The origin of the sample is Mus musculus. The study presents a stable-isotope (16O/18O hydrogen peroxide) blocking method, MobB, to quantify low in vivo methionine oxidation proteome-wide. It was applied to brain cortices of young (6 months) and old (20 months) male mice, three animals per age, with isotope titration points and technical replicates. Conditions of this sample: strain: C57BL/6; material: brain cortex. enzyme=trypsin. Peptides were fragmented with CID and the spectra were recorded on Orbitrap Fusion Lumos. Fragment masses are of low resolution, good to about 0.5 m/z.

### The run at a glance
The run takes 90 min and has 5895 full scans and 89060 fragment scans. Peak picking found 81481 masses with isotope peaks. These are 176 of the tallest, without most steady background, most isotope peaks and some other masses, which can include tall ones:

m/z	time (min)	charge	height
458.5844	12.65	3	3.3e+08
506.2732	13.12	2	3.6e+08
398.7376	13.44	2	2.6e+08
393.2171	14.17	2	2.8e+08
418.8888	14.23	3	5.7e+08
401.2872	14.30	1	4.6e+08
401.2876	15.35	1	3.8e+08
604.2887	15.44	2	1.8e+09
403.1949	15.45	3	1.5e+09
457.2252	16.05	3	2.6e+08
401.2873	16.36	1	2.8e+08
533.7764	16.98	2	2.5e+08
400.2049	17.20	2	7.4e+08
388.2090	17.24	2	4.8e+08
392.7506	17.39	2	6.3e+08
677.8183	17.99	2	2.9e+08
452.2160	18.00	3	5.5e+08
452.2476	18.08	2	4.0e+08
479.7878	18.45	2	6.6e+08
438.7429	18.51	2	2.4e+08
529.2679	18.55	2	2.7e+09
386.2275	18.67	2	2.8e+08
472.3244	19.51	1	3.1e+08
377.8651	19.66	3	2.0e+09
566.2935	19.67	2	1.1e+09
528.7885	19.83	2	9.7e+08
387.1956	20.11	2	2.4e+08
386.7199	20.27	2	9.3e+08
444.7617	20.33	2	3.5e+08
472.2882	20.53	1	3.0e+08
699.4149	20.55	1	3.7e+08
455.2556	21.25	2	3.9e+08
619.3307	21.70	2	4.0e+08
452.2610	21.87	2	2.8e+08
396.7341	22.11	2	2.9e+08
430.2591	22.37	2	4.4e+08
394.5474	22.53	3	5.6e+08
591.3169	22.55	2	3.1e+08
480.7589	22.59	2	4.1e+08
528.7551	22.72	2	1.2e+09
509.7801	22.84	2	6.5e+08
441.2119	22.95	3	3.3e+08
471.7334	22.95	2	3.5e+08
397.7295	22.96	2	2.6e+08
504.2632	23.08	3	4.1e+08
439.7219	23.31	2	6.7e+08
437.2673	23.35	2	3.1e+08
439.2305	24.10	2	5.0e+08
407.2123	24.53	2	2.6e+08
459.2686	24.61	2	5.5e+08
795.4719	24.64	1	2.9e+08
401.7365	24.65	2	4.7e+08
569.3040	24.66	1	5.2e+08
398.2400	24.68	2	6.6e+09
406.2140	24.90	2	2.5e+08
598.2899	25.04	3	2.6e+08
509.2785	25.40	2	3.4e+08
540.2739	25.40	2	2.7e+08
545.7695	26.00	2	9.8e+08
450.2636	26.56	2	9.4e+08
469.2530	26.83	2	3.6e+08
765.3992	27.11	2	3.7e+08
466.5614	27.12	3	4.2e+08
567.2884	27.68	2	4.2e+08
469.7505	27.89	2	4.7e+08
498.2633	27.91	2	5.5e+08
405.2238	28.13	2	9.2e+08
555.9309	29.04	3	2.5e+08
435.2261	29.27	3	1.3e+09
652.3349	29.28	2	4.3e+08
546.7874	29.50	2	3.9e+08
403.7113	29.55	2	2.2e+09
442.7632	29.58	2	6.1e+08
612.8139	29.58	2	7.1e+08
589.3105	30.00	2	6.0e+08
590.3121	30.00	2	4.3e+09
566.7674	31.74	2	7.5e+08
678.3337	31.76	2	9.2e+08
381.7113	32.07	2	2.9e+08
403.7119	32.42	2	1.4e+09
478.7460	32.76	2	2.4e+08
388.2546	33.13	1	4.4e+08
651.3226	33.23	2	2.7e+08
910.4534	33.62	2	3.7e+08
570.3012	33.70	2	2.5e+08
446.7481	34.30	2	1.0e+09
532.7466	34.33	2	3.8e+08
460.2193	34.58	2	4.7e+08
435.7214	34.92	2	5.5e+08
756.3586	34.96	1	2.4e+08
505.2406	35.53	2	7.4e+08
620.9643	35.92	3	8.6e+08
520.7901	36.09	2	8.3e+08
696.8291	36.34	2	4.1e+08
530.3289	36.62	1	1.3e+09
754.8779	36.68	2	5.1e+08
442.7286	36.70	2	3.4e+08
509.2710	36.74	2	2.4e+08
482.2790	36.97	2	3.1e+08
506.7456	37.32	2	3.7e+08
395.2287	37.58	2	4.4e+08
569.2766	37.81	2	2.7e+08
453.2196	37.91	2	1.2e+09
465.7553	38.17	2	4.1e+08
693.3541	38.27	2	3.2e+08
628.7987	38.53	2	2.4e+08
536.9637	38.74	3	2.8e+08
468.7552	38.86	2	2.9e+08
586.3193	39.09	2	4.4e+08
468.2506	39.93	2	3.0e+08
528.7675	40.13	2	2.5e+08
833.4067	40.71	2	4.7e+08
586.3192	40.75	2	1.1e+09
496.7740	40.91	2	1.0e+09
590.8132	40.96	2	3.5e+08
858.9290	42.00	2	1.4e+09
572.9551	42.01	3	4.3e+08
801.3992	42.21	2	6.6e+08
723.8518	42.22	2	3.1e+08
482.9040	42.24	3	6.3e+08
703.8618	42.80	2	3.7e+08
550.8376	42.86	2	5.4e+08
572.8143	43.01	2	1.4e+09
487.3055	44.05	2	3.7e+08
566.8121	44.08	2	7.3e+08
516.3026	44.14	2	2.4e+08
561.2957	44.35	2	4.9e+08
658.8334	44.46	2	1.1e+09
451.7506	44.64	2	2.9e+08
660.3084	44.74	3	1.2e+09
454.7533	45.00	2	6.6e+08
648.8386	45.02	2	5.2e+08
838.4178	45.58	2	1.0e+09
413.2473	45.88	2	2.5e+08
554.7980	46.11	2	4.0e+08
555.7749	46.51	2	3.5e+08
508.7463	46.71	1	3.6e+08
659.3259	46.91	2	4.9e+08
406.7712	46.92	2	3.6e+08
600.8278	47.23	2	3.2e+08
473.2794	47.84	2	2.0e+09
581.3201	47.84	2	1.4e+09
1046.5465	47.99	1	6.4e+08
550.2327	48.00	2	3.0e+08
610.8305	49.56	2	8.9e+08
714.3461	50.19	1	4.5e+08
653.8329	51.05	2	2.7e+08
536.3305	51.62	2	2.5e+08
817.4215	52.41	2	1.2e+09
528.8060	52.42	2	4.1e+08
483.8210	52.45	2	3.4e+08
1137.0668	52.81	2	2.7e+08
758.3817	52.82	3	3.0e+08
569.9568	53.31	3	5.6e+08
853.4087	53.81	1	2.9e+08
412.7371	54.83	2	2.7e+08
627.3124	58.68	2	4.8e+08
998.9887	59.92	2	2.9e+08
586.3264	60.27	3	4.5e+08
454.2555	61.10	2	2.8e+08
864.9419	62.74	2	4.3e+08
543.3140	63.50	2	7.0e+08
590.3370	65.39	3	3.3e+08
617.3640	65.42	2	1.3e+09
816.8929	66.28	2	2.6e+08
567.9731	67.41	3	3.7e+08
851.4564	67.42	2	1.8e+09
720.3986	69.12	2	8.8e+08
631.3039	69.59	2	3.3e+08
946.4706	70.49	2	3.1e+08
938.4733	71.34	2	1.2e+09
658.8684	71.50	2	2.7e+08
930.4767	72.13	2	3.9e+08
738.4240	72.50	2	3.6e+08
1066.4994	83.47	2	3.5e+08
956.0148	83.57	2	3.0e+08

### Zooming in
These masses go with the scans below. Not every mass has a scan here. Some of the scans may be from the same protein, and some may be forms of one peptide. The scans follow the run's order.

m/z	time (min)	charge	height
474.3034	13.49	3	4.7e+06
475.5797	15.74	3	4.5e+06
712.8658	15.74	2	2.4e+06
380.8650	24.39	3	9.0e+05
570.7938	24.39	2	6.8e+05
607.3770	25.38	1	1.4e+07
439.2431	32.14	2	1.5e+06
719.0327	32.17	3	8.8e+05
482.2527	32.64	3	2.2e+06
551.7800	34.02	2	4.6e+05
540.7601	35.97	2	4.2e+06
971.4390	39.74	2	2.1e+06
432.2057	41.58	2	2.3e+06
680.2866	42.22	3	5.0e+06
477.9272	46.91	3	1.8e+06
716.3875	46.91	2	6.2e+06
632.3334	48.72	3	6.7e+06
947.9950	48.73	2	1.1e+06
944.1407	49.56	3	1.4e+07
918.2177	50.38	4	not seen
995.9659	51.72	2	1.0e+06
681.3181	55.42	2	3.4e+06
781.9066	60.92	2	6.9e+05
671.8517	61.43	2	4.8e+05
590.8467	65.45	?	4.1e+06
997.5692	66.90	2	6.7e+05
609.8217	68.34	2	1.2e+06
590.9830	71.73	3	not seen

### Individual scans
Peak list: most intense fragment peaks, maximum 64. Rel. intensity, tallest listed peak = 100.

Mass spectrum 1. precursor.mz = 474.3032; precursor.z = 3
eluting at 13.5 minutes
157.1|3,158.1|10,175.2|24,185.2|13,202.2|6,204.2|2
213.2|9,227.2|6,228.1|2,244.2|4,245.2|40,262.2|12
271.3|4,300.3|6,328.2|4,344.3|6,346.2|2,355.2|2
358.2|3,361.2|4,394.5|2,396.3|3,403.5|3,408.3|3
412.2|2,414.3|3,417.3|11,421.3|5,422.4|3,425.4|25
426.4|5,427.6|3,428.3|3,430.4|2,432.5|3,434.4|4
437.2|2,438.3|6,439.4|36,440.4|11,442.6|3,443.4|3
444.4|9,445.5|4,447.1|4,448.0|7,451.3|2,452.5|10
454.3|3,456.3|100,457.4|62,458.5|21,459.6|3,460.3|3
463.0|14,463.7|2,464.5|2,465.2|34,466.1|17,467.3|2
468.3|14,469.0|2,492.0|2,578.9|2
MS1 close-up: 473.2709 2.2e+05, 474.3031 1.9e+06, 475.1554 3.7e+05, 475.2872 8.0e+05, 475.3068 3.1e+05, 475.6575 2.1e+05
Putative peptide: unassigned

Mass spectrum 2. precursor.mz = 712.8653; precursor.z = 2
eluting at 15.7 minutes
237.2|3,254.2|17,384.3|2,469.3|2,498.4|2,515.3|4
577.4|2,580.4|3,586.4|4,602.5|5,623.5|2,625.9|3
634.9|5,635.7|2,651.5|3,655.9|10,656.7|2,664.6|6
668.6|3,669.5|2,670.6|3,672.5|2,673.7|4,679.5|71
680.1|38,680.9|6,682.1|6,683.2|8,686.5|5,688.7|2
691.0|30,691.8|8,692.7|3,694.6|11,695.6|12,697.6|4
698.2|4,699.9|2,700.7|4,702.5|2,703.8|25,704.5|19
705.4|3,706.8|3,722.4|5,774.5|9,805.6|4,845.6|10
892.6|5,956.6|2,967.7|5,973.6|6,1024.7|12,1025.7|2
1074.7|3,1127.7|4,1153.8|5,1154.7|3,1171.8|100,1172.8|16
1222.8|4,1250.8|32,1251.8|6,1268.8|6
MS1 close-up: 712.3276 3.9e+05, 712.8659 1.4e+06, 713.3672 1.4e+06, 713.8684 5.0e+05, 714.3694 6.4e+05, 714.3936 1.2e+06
Putative peptide: PRPTQAATSGGPER, 99%
Fragment ions: 237.2 b2-NH3 | 254.2 b2 | 384.3 y3-NH3 | 498.4 y5-NH3 | 515.3 y5 | 580.4 b5 | 586.4 y12++ | 602.5 y6 | 623.5 a6 | 651.5 b6 | 664.6 y13++ | 686.5 y7-NH3 | 694.6 a7 | 703.8 p-H2O++ | 722.4 b7 | 774.5 y8 | 805.6 b8-H2O | 845.6 y9 | 892.6 b9-H2O | 956.6 y10-NH3 | 967.7 b10 | 973.6 y10 | 1024.7 b11 | 1025.7 b11 isotope | 1074.7 y11 | 1153.8 y12-H2O | 1171.8 y12 | 1172.8 y12 isotope | 1250.8 b13 | 1251.8 b13 isotope

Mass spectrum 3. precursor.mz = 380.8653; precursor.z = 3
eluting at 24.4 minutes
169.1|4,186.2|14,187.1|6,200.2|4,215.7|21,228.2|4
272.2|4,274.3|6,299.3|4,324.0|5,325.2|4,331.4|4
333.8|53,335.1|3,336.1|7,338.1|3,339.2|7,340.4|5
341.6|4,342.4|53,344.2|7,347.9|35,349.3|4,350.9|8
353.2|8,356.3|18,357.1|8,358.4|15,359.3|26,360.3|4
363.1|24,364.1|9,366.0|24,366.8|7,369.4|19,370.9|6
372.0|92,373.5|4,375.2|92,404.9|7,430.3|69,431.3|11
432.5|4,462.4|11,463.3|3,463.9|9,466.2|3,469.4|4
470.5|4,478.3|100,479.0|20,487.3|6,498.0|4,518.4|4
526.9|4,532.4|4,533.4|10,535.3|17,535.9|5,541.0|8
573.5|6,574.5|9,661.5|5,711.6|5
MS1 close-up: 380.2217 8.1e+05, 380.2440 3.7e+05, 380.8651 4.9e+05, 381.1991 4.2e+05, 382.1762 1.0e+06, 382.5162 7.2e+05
Putative peptide: ANFHQIPGEK, 95%
Fragment ions: 186.2 b2 | 215.7 y4++ | 272.2 y5++ | 356.3 b6++ | 375.2 p-H2O+++ | 430.3 y4 | 431.3 y4 isotope | 478.3 y8++ | 535.3 y9++

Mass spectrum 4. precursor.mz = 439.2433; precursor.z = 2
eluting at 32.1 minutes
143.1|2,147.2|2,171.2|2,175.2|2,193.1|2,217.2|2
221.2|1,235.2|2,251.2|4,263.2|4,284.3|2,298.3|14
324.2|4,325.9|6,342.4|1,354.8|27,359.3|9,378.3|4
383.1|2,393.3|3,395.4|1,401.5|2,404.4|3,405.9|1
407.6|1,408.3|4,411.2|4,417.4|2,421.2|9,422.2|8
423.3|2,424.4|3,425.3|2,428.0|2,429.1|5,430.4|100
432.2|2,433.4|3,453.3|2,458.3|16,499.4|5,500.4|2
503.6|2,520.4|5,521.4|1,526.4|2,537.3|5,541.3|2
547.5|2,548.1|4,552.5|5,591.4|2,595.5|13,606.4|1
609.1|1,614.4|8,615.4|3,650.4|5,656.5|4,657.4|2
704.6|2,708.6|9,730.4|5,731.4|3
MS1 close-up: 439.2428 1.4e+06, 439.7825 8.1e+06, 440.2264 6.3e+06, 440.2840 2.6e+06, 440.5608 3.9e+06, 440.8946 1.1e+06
Putative peptide: QVLENFK, 40%
Fragment ions: 324.2 b3-NH3 | 408.3 y3 | 430.4 p-H2O++ | 453.3 b4-NH3 | 537.3 y4 | 650.4 y5

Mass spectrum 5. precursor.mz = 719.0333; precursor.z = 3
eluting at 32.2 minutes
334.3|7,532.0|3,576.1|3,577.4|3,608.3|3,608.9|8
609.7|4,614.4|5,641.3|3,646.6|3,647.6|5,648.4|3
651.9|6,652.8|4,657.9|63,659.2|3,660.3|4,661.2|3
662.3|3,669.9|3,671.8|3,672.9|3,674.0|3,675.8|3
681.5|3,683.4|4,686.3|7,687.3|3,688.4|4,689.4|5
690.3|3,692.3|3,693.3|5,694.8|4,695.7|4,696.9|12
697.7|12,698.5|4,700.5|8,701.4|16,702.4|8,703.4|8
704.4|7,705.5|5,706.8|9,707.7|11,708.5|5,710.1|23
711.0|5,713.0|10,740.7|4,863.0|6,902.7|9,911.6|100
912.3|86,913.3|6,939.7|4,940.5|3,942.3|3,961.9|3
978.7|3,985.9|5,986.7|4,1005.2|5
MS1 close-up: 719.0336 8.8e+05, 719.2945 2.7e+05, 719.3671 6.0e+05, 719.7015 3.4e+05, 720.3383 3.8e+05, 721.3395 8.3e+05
Putative peptide: ALM(+15.99)PPVKPSPGPETSAVEDSK with an M+2 precursor, 99%
Fragment ions: 577.4 y5 | 608.9 y12++ | 710.1 b14++ | 902.7 y18-H2O++ or b18++ | 911.6 y18++

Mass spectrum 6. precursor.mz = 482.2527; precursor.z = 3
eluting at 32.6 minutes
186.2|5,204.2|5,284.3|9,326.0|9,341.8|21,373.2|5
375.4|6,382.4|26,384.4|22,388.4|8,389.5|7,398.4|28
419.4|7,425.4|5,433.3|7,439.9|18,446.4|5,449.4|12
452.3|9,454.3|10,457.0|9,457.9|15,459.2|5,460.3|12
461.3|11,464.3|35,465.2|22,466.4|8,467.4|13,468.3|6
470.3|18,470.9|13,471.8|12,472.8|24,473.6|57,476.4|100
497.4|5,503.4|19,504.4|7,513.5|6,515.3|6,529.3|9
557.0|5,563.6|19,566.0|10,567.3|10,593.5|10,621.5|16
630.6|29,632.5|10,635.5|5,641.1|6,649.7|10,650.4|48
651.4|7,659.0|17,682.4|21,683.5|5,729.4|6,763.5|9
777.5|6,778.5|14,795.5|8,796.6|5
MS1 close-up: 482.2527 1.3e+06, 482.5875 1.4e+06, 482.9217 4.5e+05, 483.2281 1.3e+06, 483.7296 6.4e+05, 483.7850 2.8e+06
Putative peptide: GKEHDDIFDKLK, 99%
Fragment ions: 186.2 b2 | 284.3 b5++ | 341.8 b6++ | 382.4 y6++ | 388.4 y3 | 398.4 b7++ | 439.9 y7++ | 452.3 b4 | 476.4 p-H2O+++ | 497.4 y8++ | 503.4 y4 | 504.4 y4 isotope | 529.3 b9++ | 566.0 y9++ | 567.3 b5 | 593.5 b10++ | 630.6 y10++ | 632.5 y5-H2O | 650.4 y5 | 651.4 y5 isotope | 682.4 b6 | 683.5 b6 isotope | 763.5 y6 | 795.5 b7 | 796.6 b7 isotope

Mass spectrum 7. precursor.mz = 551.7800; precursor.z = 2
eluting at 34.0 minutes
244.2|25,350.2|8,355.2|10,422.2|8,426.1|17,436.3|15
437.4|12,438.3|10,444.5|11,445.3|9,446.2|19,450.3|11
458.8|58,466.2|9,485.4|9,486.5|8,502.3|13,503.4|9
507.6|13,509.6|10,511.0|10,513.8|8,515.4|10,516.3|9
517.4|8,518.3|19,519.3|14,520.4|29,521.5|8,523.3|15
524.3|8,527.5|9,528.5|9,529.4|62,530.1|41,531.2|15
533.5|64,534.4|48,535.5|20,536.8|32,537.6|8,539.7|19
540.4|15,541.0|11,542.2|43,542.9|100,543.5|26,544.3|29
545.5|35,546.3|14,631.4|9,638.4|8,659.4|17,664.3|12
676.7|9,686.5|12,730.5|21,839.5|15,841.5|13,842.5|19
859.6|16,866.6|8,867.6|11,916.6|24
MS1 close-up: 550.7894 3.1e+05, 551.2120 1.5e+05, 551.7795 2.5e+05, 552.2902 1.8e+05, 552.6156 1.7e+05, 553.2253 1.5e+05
Putative peptide: VSWADNSVPK, 99%
Fragment ions: 244.2 y2 | 355.2 b3-H2O | 458.8 y8++ | 502.3 y9++ | 542.9 p-H2O++ | 544.3 y5 | 659.4 y6 | 730.5 y7 | 841.5 b8-H2O | 859.6 b8 | 916.6 y8

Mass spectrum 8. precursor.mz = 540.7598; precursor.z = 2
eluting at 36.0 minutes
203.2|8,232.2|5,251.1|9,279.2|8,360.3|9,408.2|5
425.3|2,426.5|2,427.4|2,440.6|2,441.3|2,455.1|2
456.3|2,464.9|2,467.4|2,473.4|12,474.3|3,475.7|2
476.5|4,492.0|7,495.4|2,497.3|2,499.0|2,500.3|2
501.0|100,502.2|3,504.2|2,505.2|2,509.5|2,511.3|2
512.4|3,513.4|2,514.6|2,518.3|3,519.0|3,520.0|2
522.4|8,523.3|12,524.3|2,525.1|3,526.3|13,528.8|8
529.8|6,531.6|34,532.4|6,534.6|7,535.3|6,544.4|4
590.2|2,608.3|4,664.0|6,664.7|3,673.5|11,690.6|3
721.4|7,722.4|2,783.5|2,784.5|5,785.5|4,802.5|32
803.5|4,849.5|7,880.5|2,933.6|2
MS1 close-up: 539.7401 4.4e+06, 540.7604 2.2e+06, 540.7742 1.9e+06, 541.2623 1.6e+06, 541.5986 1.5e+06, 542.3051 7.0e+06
Putative peptide: FMEEALQGR, 99%
Fragment ions: 232.2 y2 | 251.1 a2 | 279.2 b2 | 360.3 y3 | 408.2 b3 | 467.4 y8++ | 473.4 y4 | 474.3 y4 isotope | 526.3 y5-H2O | 531.6 p-H2O++ | 544.4 y5 | 608.3 b5 | 673.5 y6 | 721.4 b6 | 722.4 b6 isotope | 784.5 y7-H2O | 802.5 y7 | 803.5 y7 isotope | 849.5 b7 | 933.6 y8

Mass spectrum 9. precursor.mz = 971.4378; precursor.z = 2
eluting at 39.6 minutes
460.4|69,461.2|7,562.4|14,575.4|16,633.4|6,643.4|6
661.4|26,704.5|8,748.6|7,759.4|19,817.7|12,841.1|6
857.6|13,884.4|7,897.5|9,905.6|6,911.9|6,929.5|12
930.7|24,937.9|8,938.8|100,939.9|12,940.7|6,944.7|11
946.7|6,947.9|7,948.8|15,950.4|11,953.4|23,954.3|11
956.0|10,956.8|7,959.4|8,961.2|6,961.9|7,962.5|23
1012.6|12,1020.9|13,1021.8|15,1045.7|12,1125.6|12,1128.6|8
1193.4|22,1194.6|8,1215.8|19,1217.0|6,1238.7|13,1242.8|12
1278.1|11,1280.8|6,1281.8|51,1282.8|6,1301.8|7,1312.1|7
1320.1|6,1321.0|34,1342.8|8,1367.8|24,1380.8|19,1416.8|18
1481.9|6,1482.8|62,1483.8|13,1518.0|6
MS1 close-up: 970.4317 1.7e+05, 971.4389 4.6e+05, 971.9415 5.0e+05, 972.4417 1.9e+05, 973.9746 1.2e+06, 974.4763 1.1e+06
Putative peptide: SSSYHVSM(+15.99)DLLEDPTSR with an M+2 precursor, 99%
Fragment ions: 460.4 y4 | 461.2 y4 isotope | 562.4 b5 | 575.4 y5 | 633.4 a6 | 643.4 b6-H2O | 661.4 b6 | 704.5 y6 | 748.6 b7 | 930.7 y8 | 1045.7 y9

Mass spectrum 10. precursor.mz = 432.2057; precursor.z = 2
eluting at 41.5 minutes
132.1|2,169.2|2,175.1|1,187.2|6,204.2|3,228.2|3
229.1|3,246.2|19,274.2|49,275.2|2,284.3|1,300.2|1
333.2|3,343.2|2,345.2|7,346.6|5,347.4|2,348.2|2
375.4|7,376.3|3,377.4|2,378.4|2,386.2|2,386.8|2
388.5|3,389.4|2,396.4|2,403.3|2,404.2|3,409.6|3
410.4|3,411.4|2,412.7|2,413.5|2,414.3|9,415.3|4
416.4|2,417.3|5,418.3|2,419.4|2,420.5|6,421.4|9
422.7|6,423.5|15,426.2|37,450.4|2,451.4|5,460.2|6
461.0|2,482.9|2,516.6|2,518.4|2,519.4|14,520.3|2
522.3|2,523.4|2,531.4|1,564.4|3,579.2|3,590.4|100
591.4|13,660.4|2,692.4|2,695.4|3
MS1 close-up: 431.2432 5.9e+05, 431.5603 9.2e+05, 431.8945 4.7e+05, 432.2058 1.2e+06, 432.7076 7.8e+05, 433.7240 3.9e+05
Putative peptide: SWAWEGK, 90%
Fragment ions: 187.2 y2-NH3 | 204.2 y2 | 246.2 a2 | 274.2 b2 | 333.2 y3 | 345.2 b3 | 423.5 p-H2O++ | 519.4 y4 | 520.3 y4 isotope | 590.4 y5 | 591.4 y5 isotope | 660.4 b5

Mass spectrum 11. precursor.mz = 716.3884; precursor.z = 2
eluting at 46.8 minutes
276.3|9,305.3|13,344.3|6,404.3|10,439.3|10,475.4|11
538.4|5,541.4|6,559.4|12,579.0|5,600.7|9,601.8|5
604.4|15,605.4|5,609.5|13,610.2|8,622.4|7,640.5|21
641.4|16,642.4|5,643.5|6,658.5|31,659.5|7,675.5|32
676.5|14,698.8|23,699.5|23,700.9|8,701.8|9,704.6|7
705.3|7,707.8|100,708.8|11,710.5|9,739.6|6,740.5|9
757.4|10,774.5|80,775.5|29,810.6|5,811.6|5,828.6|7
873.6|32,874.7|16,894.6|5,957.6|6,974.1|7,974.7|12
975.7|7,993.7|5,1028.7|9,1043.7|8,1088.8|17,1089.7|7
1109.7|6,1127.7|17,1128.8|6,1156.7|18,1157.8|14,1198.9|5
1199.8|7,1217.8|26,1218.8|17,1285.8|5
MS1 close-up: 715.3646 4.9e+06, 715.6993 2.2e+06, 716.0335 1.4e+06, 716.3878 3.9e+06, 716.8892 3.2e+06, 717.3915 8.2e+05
Putative peptide: TLENTVVAEAVASK, 99%
Fragment ions: 305.3 y3 | 344.3 b3 | 404.3 y4 | 475.4 y5 | 541.4 b5-H2O | 559.4 b5 | 604.4 y6 | 605.4 y6 isotope | 609.5 y12++ | 640.5 b6-H2O | 658.5 b6 | 659.5 b6 isotope | 675.5 y7 | 676.5 y7 isotope | 707.8 p-H2O++ | 739.6 b7-H2O | 740.5 b7-NH3 | 757.4 b7 | 774.5 y8 | 775.5 y8 isotope | 810.6 b8-H2O | 828.6 b8 | 873.6 y9 | 874.7 y9 isotope | 974.7 y10 | 975.7 y10 isotope | 1028.7 b10 | 1088.8 y11 | 1089.7 y11 isotope | 1109.7 b11-H2O | 1127.7 b11 | 1128.8 b11 isotope | 1198.9 b12 | 1199.8 y12-H2O | 1217.8 y12 | 1218.8 y12 isotope | 1285.8 b13

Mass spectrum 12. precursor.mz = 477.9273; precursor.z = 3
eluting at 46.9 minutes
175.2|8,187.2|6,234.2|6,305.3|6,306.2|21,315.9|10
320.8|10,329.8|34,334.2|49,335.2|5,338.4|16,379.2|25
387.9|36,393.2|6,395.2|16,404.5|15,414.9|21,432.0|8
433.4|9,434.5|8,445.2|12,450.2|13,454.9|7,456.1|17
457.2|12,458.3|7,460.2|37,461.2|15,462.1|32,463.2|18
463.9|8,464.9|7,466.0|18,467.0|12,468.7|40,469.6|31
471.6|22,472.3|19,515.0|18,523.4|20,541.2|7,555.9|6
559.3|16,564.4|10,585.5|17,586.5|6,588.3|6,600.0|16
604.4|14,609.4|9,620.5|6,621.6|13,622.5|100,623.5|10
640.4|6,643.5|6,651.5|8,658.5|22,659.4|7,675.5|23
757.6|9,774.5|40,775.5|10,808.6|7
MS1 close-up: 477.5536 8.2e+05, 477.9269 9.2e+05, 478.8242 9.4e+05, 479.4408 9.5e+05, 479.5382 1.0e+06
Same neutral mass as scan 11, in a different charge state and at about the same time. Shared peaks include scan 11's b6, b7, y3, y4, y6, y7, y8 and y12++.
Putative peptide: TLENTVVAEAVASK, 99%
Fragment ions: 187.2 a2 | 234.2 y2 | 305.3 y3 | 338.4 y7++ | 387.9 y8++ | 404.5 y4 | 414.9 b8++ | 472.3 p-H2O+++ | 515.0 b10++ | 541.2 b5-H2O | 559.3 b5 | 564.4 b11++ | 600.0 b12++ | 604.4 y6 | 609.4 y12++ | 640.4 b6-H2O | 643.5 b13++ | 658.5 b6 | 659.4 b6 isotope | 675.5 y7 | 757.6 b7 | 774.5 y8 | 775.5 y8 isotope

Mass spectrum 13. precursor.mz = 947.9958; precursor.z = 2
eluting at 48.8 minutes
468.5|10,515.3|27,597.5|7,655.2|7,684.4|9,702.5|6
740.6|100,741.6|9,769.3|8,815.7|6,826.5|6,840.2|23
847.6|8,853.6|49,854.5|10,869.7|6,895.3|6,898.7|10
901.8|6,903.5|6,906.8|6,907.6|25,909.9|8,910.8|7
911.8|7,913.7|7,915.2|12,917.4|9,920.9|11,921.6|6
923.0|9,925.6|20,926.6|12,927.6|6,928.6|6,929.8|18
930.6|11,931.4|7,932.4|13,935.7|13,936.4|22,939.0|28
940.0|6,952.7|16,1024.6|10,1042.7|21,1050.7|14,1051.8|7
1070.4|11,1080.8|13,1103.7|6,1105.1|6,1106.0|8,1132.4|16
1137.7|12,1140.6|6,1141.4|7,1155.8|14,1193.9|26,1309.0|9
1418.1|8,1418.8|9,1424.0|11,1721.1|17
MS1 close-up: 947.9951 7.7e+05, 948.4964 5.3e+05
Putative peptide: SEAALDDLQVLPKPQDR, 99%
Fragment ions: 515.3 y4 | 597.5 y10++ | 655.2 y11++ | 684.4 b7-H2O | 702.5 b7 | 740.6 y6 | 741.6 y6 isotope | 769.3 y13++ | 815.7 b8 | 840.2 y15++ | 853.6 y7 | 854.5 y7 isotope | 925.6 b9-H2O | 935.7 y8-NH3 | 939.0 p-H2O++ | 952.7 y8 | 1024.6 b10-H2O | 1042.7 b10 | 1080.8 y9 | 1137.7 b11-H2O | 1155.8 b11 | 1193.9 y10 | 1309.0 y11 | 1424.0 y12 | 1721.1 b16

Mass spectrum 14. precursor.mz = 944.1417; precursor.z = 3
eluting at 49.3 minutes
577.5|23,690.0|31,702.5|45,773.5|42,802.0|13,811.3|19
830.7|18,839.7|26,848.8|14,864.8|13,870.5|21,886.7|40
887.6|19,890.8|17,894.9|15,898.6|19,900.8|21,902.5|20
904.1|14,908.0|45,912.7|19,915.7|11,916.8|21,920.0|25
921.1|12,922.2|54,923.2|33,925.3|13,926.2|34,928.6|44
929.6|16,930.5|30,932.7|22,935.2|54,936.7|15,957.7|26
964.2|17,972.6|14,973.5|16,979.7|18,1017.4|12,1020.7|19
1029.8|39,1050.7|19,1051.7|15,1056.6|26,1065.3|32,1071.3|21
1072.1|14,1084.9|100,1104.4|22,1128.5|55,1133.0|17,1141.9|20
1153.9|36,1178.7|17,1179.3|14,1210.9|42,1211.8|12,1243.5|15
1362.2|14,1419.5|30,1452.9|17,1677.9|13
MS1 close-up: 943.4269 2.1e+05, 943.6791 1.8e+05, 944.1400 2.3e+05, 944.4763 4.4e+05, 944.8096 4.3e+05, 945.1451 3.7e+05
Putative peptide: SEEETSPLVTHQNPAGPVAIAPELESK, 99%
Fragment ions: 577.5 y11++ | 690.0 y14++ | 702.5 y6 | 773.5 y7 | 802.0 b15-H2O++ or y16-H2O++ | 811.3 y16++ or b15++ | 830.7 b16-H2O++ | 839.7 b16++ | 886.7 y8 | 887.6 y8 isotope | 928.6 b18-H2O++ | 957.7 y9 | 964.2 b19-H2O++ | 972.6 b9 | 979.7 y19++ | 1020.7 b20-H2O++ | 1029.8 b20++ | 1065.3 b21++ | 1084.9 y21++ | 1128.5 y22++ | 1153.9 y11 | 1210.9 y12 | 1211.8 y12 isotope | 1243.5 y24++ | 1452.9 b13 | 1677.9 b16

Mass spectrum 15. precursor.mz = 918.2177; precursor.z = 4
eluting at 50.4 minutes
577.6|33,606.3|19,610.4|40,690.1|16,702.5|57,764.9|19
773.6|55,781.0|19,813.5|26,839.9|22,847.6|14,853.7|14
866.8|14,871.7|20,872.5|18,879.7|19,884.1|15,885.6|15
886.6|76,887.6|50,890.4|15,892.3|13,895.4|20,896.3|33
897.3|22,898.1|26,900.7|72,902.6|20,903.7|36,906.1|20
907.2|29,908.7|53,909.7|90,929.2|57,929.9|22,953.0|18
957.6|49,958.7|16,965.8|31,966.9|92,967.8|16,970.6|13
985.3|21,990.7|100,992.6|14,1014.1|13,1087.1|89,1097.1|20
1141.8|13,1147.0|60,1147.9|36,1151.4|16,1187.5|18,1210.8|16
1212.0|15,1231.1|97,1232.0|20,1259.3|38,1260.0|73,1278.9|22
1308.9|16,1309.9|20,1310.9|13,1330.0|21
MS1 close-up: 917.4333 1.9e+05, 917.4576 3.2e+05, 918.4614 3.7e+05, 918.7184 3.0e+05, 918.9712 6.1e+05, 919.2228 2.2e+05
Putative peptide: VEAIPN(+0.98)SKSEEETSPLVTHQNPAGPVAIAPELESK, 45%; alternatively VEAIPNSKSEEETSPLVTHQN(+0.98)PAGPVAIAPELESK, 20%
The fragments leave the site open.
Fragment ions for the first candidate: 577.6 y11++ | 690.1 y14++ | 702.5 y6 | 773.6 y7 | 879.7 y17++ | 886.6 y8 | 887.6 y8 isotope | 929.2 b27+++ | 957.6 y9 | 958.7 y9 isotope | 966.9 b28+++ | 1147.0 b21++ | 1210.8 y12 | 1212.0 y12 isotope | 1231.1 b23++ | 1259.3 b24++

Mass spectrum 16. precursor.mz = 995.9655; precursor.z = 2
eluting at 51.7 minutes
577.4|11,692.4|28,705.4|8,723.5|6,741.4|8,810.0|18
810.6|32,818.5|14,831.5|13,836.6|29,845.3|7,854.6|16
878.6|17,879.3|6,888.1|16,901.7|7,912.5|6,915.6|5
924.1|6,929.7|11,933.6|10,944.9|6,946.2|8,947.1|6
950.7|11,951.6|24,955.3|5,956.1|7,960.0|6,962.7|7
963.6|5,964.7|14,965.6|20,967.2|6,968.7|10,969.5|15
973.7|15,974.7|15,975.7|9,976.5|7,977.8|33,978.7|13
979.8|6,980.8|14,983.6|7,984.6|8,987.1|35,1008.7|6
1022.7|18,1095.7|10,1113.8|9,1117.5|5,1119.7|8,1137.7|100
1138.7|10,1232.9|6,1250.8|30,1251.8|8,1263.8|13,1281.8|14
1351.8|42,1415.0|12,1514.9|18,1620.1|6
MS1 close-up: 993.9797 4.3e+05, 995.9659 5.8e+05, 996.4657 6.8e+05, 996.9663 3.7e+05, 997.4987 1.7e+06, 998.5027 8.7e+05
Putative peptide: SELFYTLN(+0.98)GSSVDSQQSK, 99%
Fragment ions: 577.4 y5 | 692.4 y6 | 723.5 b6-H2O | 741.4 b6 | 831.5 y15++ | 836.6 b7-H2O | 854.6 b7 | 878.6 y8 | 888.1 y16++ | 951.6 b8-H2O | 965.6 y9 | 969.5 b8 | 987.1 p-H2O++ | 1008.7 b9-H2O | 1022.7 y10 | 1095.7 b10-H2O | 1113.8 b10 | 1119.7 y11-H2O | 1137.7 y11 | 1138.7 y11 isotope | 1250.8 y12 | 1251.8 y12 isotope | 1281.8 b12-H2O | 1351.8 y13 | 1514.9 y14

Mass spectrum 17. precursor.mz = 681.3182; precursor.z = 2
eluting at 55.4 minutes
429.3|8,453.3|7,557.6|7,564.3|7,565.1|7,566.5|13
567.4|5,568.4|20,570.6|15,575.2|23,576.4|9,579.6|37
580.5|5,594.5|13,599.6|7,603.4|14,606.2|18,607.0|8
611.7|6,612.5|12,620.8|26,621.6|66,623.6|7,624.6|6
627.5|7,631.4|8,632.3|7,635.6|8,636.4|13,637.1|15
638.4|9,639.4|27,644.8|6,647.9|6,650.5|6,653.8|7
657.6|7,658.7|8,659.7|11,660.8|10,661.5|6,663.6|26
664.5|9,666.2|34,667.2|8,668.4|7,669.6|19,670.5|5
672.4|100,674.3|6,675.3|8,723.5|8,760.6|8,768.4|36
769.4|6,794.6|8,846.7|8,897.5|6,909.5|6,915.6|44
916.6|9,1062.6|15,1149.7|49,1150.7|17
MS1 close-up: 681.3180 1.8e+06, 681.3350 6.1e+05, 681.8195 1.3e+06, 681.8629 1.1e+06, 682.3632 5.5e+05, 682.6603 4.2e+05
Putative peptide: VLSFFEADM(+15.99)ER with an M+2 precursor, 25%
Fragment ions: 429.3 b4-H2O | 566.5 y4 | 567.4 y4 isotope | 594.5 b5 | 637.1 y5 | 723.5 b6 | 794.6 b7 | 909.5 b8

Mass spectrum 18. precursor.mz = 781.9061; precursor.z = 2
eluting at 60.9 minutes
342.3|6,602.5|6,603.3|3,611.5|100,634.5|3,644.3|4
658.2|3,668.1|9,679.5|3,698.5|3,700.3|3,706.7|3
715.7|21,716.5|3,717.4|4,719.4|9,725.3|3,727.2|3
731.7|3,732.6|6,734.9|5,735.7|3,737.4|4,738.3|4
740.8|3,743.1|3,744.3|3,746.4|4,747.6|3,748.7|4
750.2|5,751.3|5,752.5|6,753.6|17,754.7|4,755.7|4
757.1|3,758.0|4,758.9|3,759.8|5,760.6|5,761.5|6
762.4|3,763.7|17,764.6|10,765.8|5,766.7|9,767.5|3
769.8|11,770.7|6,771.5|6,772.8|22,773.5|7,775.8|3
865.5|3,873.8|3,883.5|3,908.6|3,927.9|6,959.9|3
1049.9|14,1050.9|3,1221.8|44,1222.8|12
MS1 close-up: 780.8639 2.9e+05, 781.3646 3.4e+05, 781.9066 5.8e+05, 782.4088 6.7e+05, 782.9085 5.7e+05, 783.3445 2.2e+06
Putative peptide: DLIPTGTYIEDVAR, 60%
Fragment ions: 342.3 b3 | 611.5 y11++ | 668.1 y12++ | 698.5 b7 | 715.7 y13-H2O++ | 772.8 p-H2O++ | 865.5 y7 | 1221.8 y11 | 1222.8 y11 isotope

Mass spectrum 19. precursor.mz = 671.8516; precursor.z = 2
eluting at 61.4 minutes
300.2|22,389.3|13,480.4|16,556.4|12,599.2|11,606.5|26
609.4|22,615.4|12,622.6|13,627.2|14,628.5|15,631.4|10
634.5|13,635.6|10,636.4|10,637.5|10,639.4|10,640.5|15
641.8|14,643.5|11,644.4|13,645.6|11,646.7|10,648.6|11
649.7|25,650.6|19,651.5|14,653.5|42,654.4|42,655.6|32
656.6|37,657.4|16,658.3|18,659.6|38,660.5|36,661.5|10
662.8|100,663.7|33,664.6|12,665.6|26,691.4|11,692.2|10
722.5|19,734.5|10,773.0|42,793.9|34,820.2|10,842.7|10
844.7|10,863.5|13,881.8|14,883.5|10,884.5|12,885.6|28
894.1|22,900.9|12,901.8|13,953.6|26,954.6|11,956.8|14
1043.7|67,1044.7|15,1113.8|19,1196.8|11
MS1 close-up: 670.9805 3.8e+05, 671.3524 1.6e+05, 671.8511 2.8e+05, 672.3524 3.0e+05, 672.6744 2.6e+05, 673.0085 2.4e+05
Putative peptide: IWSAYLEAIM(+15.99)K with an M+2 precursor, 35%
Fragment ions: 300.2 b2 | 389.3 y3-H2O | 662.8 p-NH3++ | 734.5 b6 | 863.5 b7 | 883.5 y7

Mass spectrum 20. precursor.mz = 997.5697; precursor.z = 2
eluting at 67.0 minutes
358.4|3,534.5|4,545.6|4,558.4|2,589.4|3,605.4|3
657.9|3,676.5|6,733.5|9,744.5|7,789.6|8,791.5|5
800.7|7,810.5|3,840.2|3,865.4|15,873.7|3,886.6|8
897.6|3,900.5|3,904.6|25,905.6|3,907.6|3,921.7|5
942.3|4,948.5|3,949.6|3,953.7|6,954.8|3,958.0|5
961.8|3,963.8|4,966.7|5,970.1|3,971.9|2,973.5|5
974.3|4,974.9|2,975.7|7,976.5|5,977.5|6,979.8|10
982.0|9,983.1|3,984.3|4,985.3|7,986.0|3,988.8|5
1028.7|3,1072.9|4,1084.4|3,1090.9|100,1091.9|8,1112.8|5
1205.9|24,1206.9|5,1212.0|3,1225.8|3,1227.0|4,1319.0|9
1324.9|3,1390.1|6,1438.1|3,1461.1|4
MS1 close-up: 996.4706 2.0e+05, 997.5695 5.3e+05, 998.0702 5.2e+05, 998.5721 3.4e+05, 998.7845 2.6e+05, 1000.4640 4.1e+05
Putative peptide: LSDFAAALDPPLLIAKPNK, 99%
Fragment ions: 358.4 y3 | 534.5 b5 | 605.4 b6 | 676.5 b7 | 789.6 b8 | 840.2 y16++ | 886.6 b9-H2O | 897.6 y17++ | 904.6 b9 | 905.6 b9 isotope | 988.8 p-H2O++ | 1090.9 y10 | 1091.9 y10 isotope | 1205.9 y11 | 1206.9 y11 isotope | 1319.0 y12 | 1324.9 b13 | 1390.1 y13 | 1461.1 y14

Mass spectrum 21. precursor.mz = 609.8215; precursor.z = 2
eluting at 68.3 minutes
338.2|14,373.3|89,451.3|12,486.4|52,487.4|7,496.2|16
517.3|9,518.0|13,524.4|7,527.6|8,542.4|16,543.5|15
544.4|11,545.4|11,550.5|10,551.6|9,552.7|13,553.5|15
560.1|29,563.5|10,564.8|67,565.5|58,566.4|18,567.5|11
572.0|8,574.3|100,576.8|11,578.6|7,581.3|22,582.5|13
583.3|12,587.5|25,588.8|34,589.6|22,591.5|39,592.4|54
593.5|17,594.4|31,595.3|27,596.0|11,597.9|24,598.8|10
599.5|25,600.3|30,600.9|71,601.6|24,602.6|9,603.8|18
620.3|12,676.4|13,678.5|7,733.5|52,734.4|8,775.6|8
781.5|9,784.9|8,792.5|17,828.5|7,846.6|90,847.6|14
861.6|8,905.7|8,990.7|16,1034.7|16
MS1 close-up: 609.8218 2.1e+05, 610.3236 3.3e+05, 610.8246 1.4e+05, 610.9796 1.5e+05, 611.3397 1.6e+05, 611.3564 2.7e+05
Putative peptide: DIEDFLLPTR, 99%
Fragment ions: 373.3 y3 | 486.4 y4 | 487.4 y4 isotope | 552.7 y9++ | 599.5 y5 | 600.9 p-H2O++ | 620.3 b5 | 733.5 b6 | 734.4 b6 isotope | 828.5 b7-H2O | 846.6 b7 | 847.6 b7 isotope | 861.6 y7 | 990.7 y8

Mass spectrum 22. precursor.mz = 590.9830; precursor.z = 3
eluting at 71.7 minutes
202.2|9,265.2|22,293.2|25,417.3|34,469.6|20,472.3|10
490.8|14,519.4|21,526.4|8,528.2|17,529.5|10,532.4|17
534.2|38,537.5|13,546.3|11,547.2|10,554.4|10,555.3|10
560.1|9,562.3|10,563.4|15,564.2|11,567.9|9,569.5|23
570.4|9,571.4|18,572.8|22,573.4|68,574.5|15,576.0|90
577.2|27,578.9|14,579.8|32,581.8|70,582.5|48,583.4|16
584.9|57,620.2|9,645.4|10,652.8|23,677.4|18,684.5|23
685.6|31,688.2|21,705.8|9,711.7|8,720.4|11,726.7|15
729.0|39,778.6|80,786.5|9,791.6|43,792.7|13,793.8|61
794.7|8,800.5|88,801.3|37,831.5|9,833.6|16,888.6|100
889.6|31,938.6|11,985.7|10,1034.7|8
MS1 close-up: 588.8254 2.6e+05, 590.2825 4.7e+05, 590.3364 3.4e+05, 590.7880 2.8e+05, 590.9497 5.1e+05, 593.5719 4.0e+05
Putative peptide: unidentified

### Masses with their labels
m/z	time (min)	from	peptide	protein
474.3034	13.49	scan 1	unknown	-
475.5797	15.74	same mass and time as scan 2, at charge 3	PRPTQAATSGGPER	Cracdl
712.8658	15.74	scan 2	PRPTQAATSGGPER	Cracdl
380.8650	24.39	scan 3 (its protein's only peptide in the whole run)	ANFHQIPGEK	Kndc1 (rests on one peptide)
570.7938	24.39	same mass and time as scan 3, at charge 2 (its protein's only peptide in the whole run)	ANFHQIPGEK	Kndc1 (rests on one peptide)
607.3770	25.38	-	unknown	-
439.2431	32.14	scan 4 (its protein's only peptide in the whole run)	QVLENFK (only a guess)	Protein Njmu-R1 (Q9CYI0), if the peptide is right (rests on one peptide)
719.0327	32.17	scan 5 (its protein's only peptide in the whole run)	ALM(+15.99)PPVKPSPGPETSAVEDSK with an M+2 precursor	Plekho2 (rests on one peptide)
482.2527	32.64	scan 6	GKEHDDIFDKLK	Opa1
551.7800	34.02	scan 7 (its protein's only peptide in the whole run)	VSWADNSVPK	Dcc (rests on one peptide)
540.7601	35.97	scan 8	FMEEALQGR	Opa1
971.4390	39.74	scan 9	SSSYHVSM(+15.99)DLLEDPTSR with an M+2 precursor	Scn2a
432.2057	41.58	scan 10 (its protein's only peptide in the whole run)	SWAWEGK	Gabra3 (rests on one peptide)
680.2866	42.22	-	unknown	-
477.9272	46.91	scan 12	TLENTVVAEAVASK	Dgkh
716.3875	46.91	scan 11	TLENTVVAEAVASK	Dgkh
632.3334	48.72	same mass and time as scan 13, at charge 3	SEAALDDLQVLPKPQDR	Cracdl
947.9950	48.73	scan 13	SEAALDDLQVLPKPQDR	Cracdl
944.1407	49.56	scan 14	SEEETSPLVTHQNPAGPVAIAPELESK	Slc1a4
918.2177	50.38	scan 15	VEAIPN(+0.98)SKSEEETSPLVTHQNPAGPVAIAPELESK (only a guess)	Slc1a4, if the peptide is right
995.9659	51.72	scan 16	SELFYTLN(+0.98)GSSVDSQQSK	Cyld
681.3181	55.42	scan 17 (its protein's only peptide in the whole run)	VLSFFEADM(+15.99)ER with an M+2 precursor (only a guess)	Kifbp, if the peptide is right (rests on one peptide)
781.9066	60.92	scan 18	DLIPTGTYIEDVAR (uncertain)	Il1rapl1, if the peptide is right
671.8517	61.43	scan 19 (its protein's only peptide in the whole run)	IWSAYLEAIM(+15.99)K with an M+2 precursor (only a guess)	Washc5, if the peptide is right (rests on one peptide)
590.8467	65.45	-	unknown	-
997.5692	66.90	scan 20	LSDFAAALDPPLLIAKPNK	Scn2a (or a close relative)
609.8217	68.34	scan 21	DIEDFLLPTR	Il1rapl1
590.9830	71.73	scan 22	unknown	-

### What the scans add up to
- Scans 2 and 13: 2 peptides of Capping protein inhibiting regulator of actin like (Cracdl, E9Q3M9). These scans cover residues 754-767 and 828-844 of its 1175 residues.
- Scans 6 and 8: 2 peptides of Dynamin-like GTPase OPA1, mitochondrial (Opa1, P58281). These scans cover residues 690-701 and 747-755 of its 960 residues.
- Scans 9 and 20: 2 peptides of Sodium channel protein type 2 subunit alpha (Scn2a, B1AWN6). These scans cover residues 686-702 and 1819-1837 of its 2006 residues. 1 of the peptides could also come from a close relative.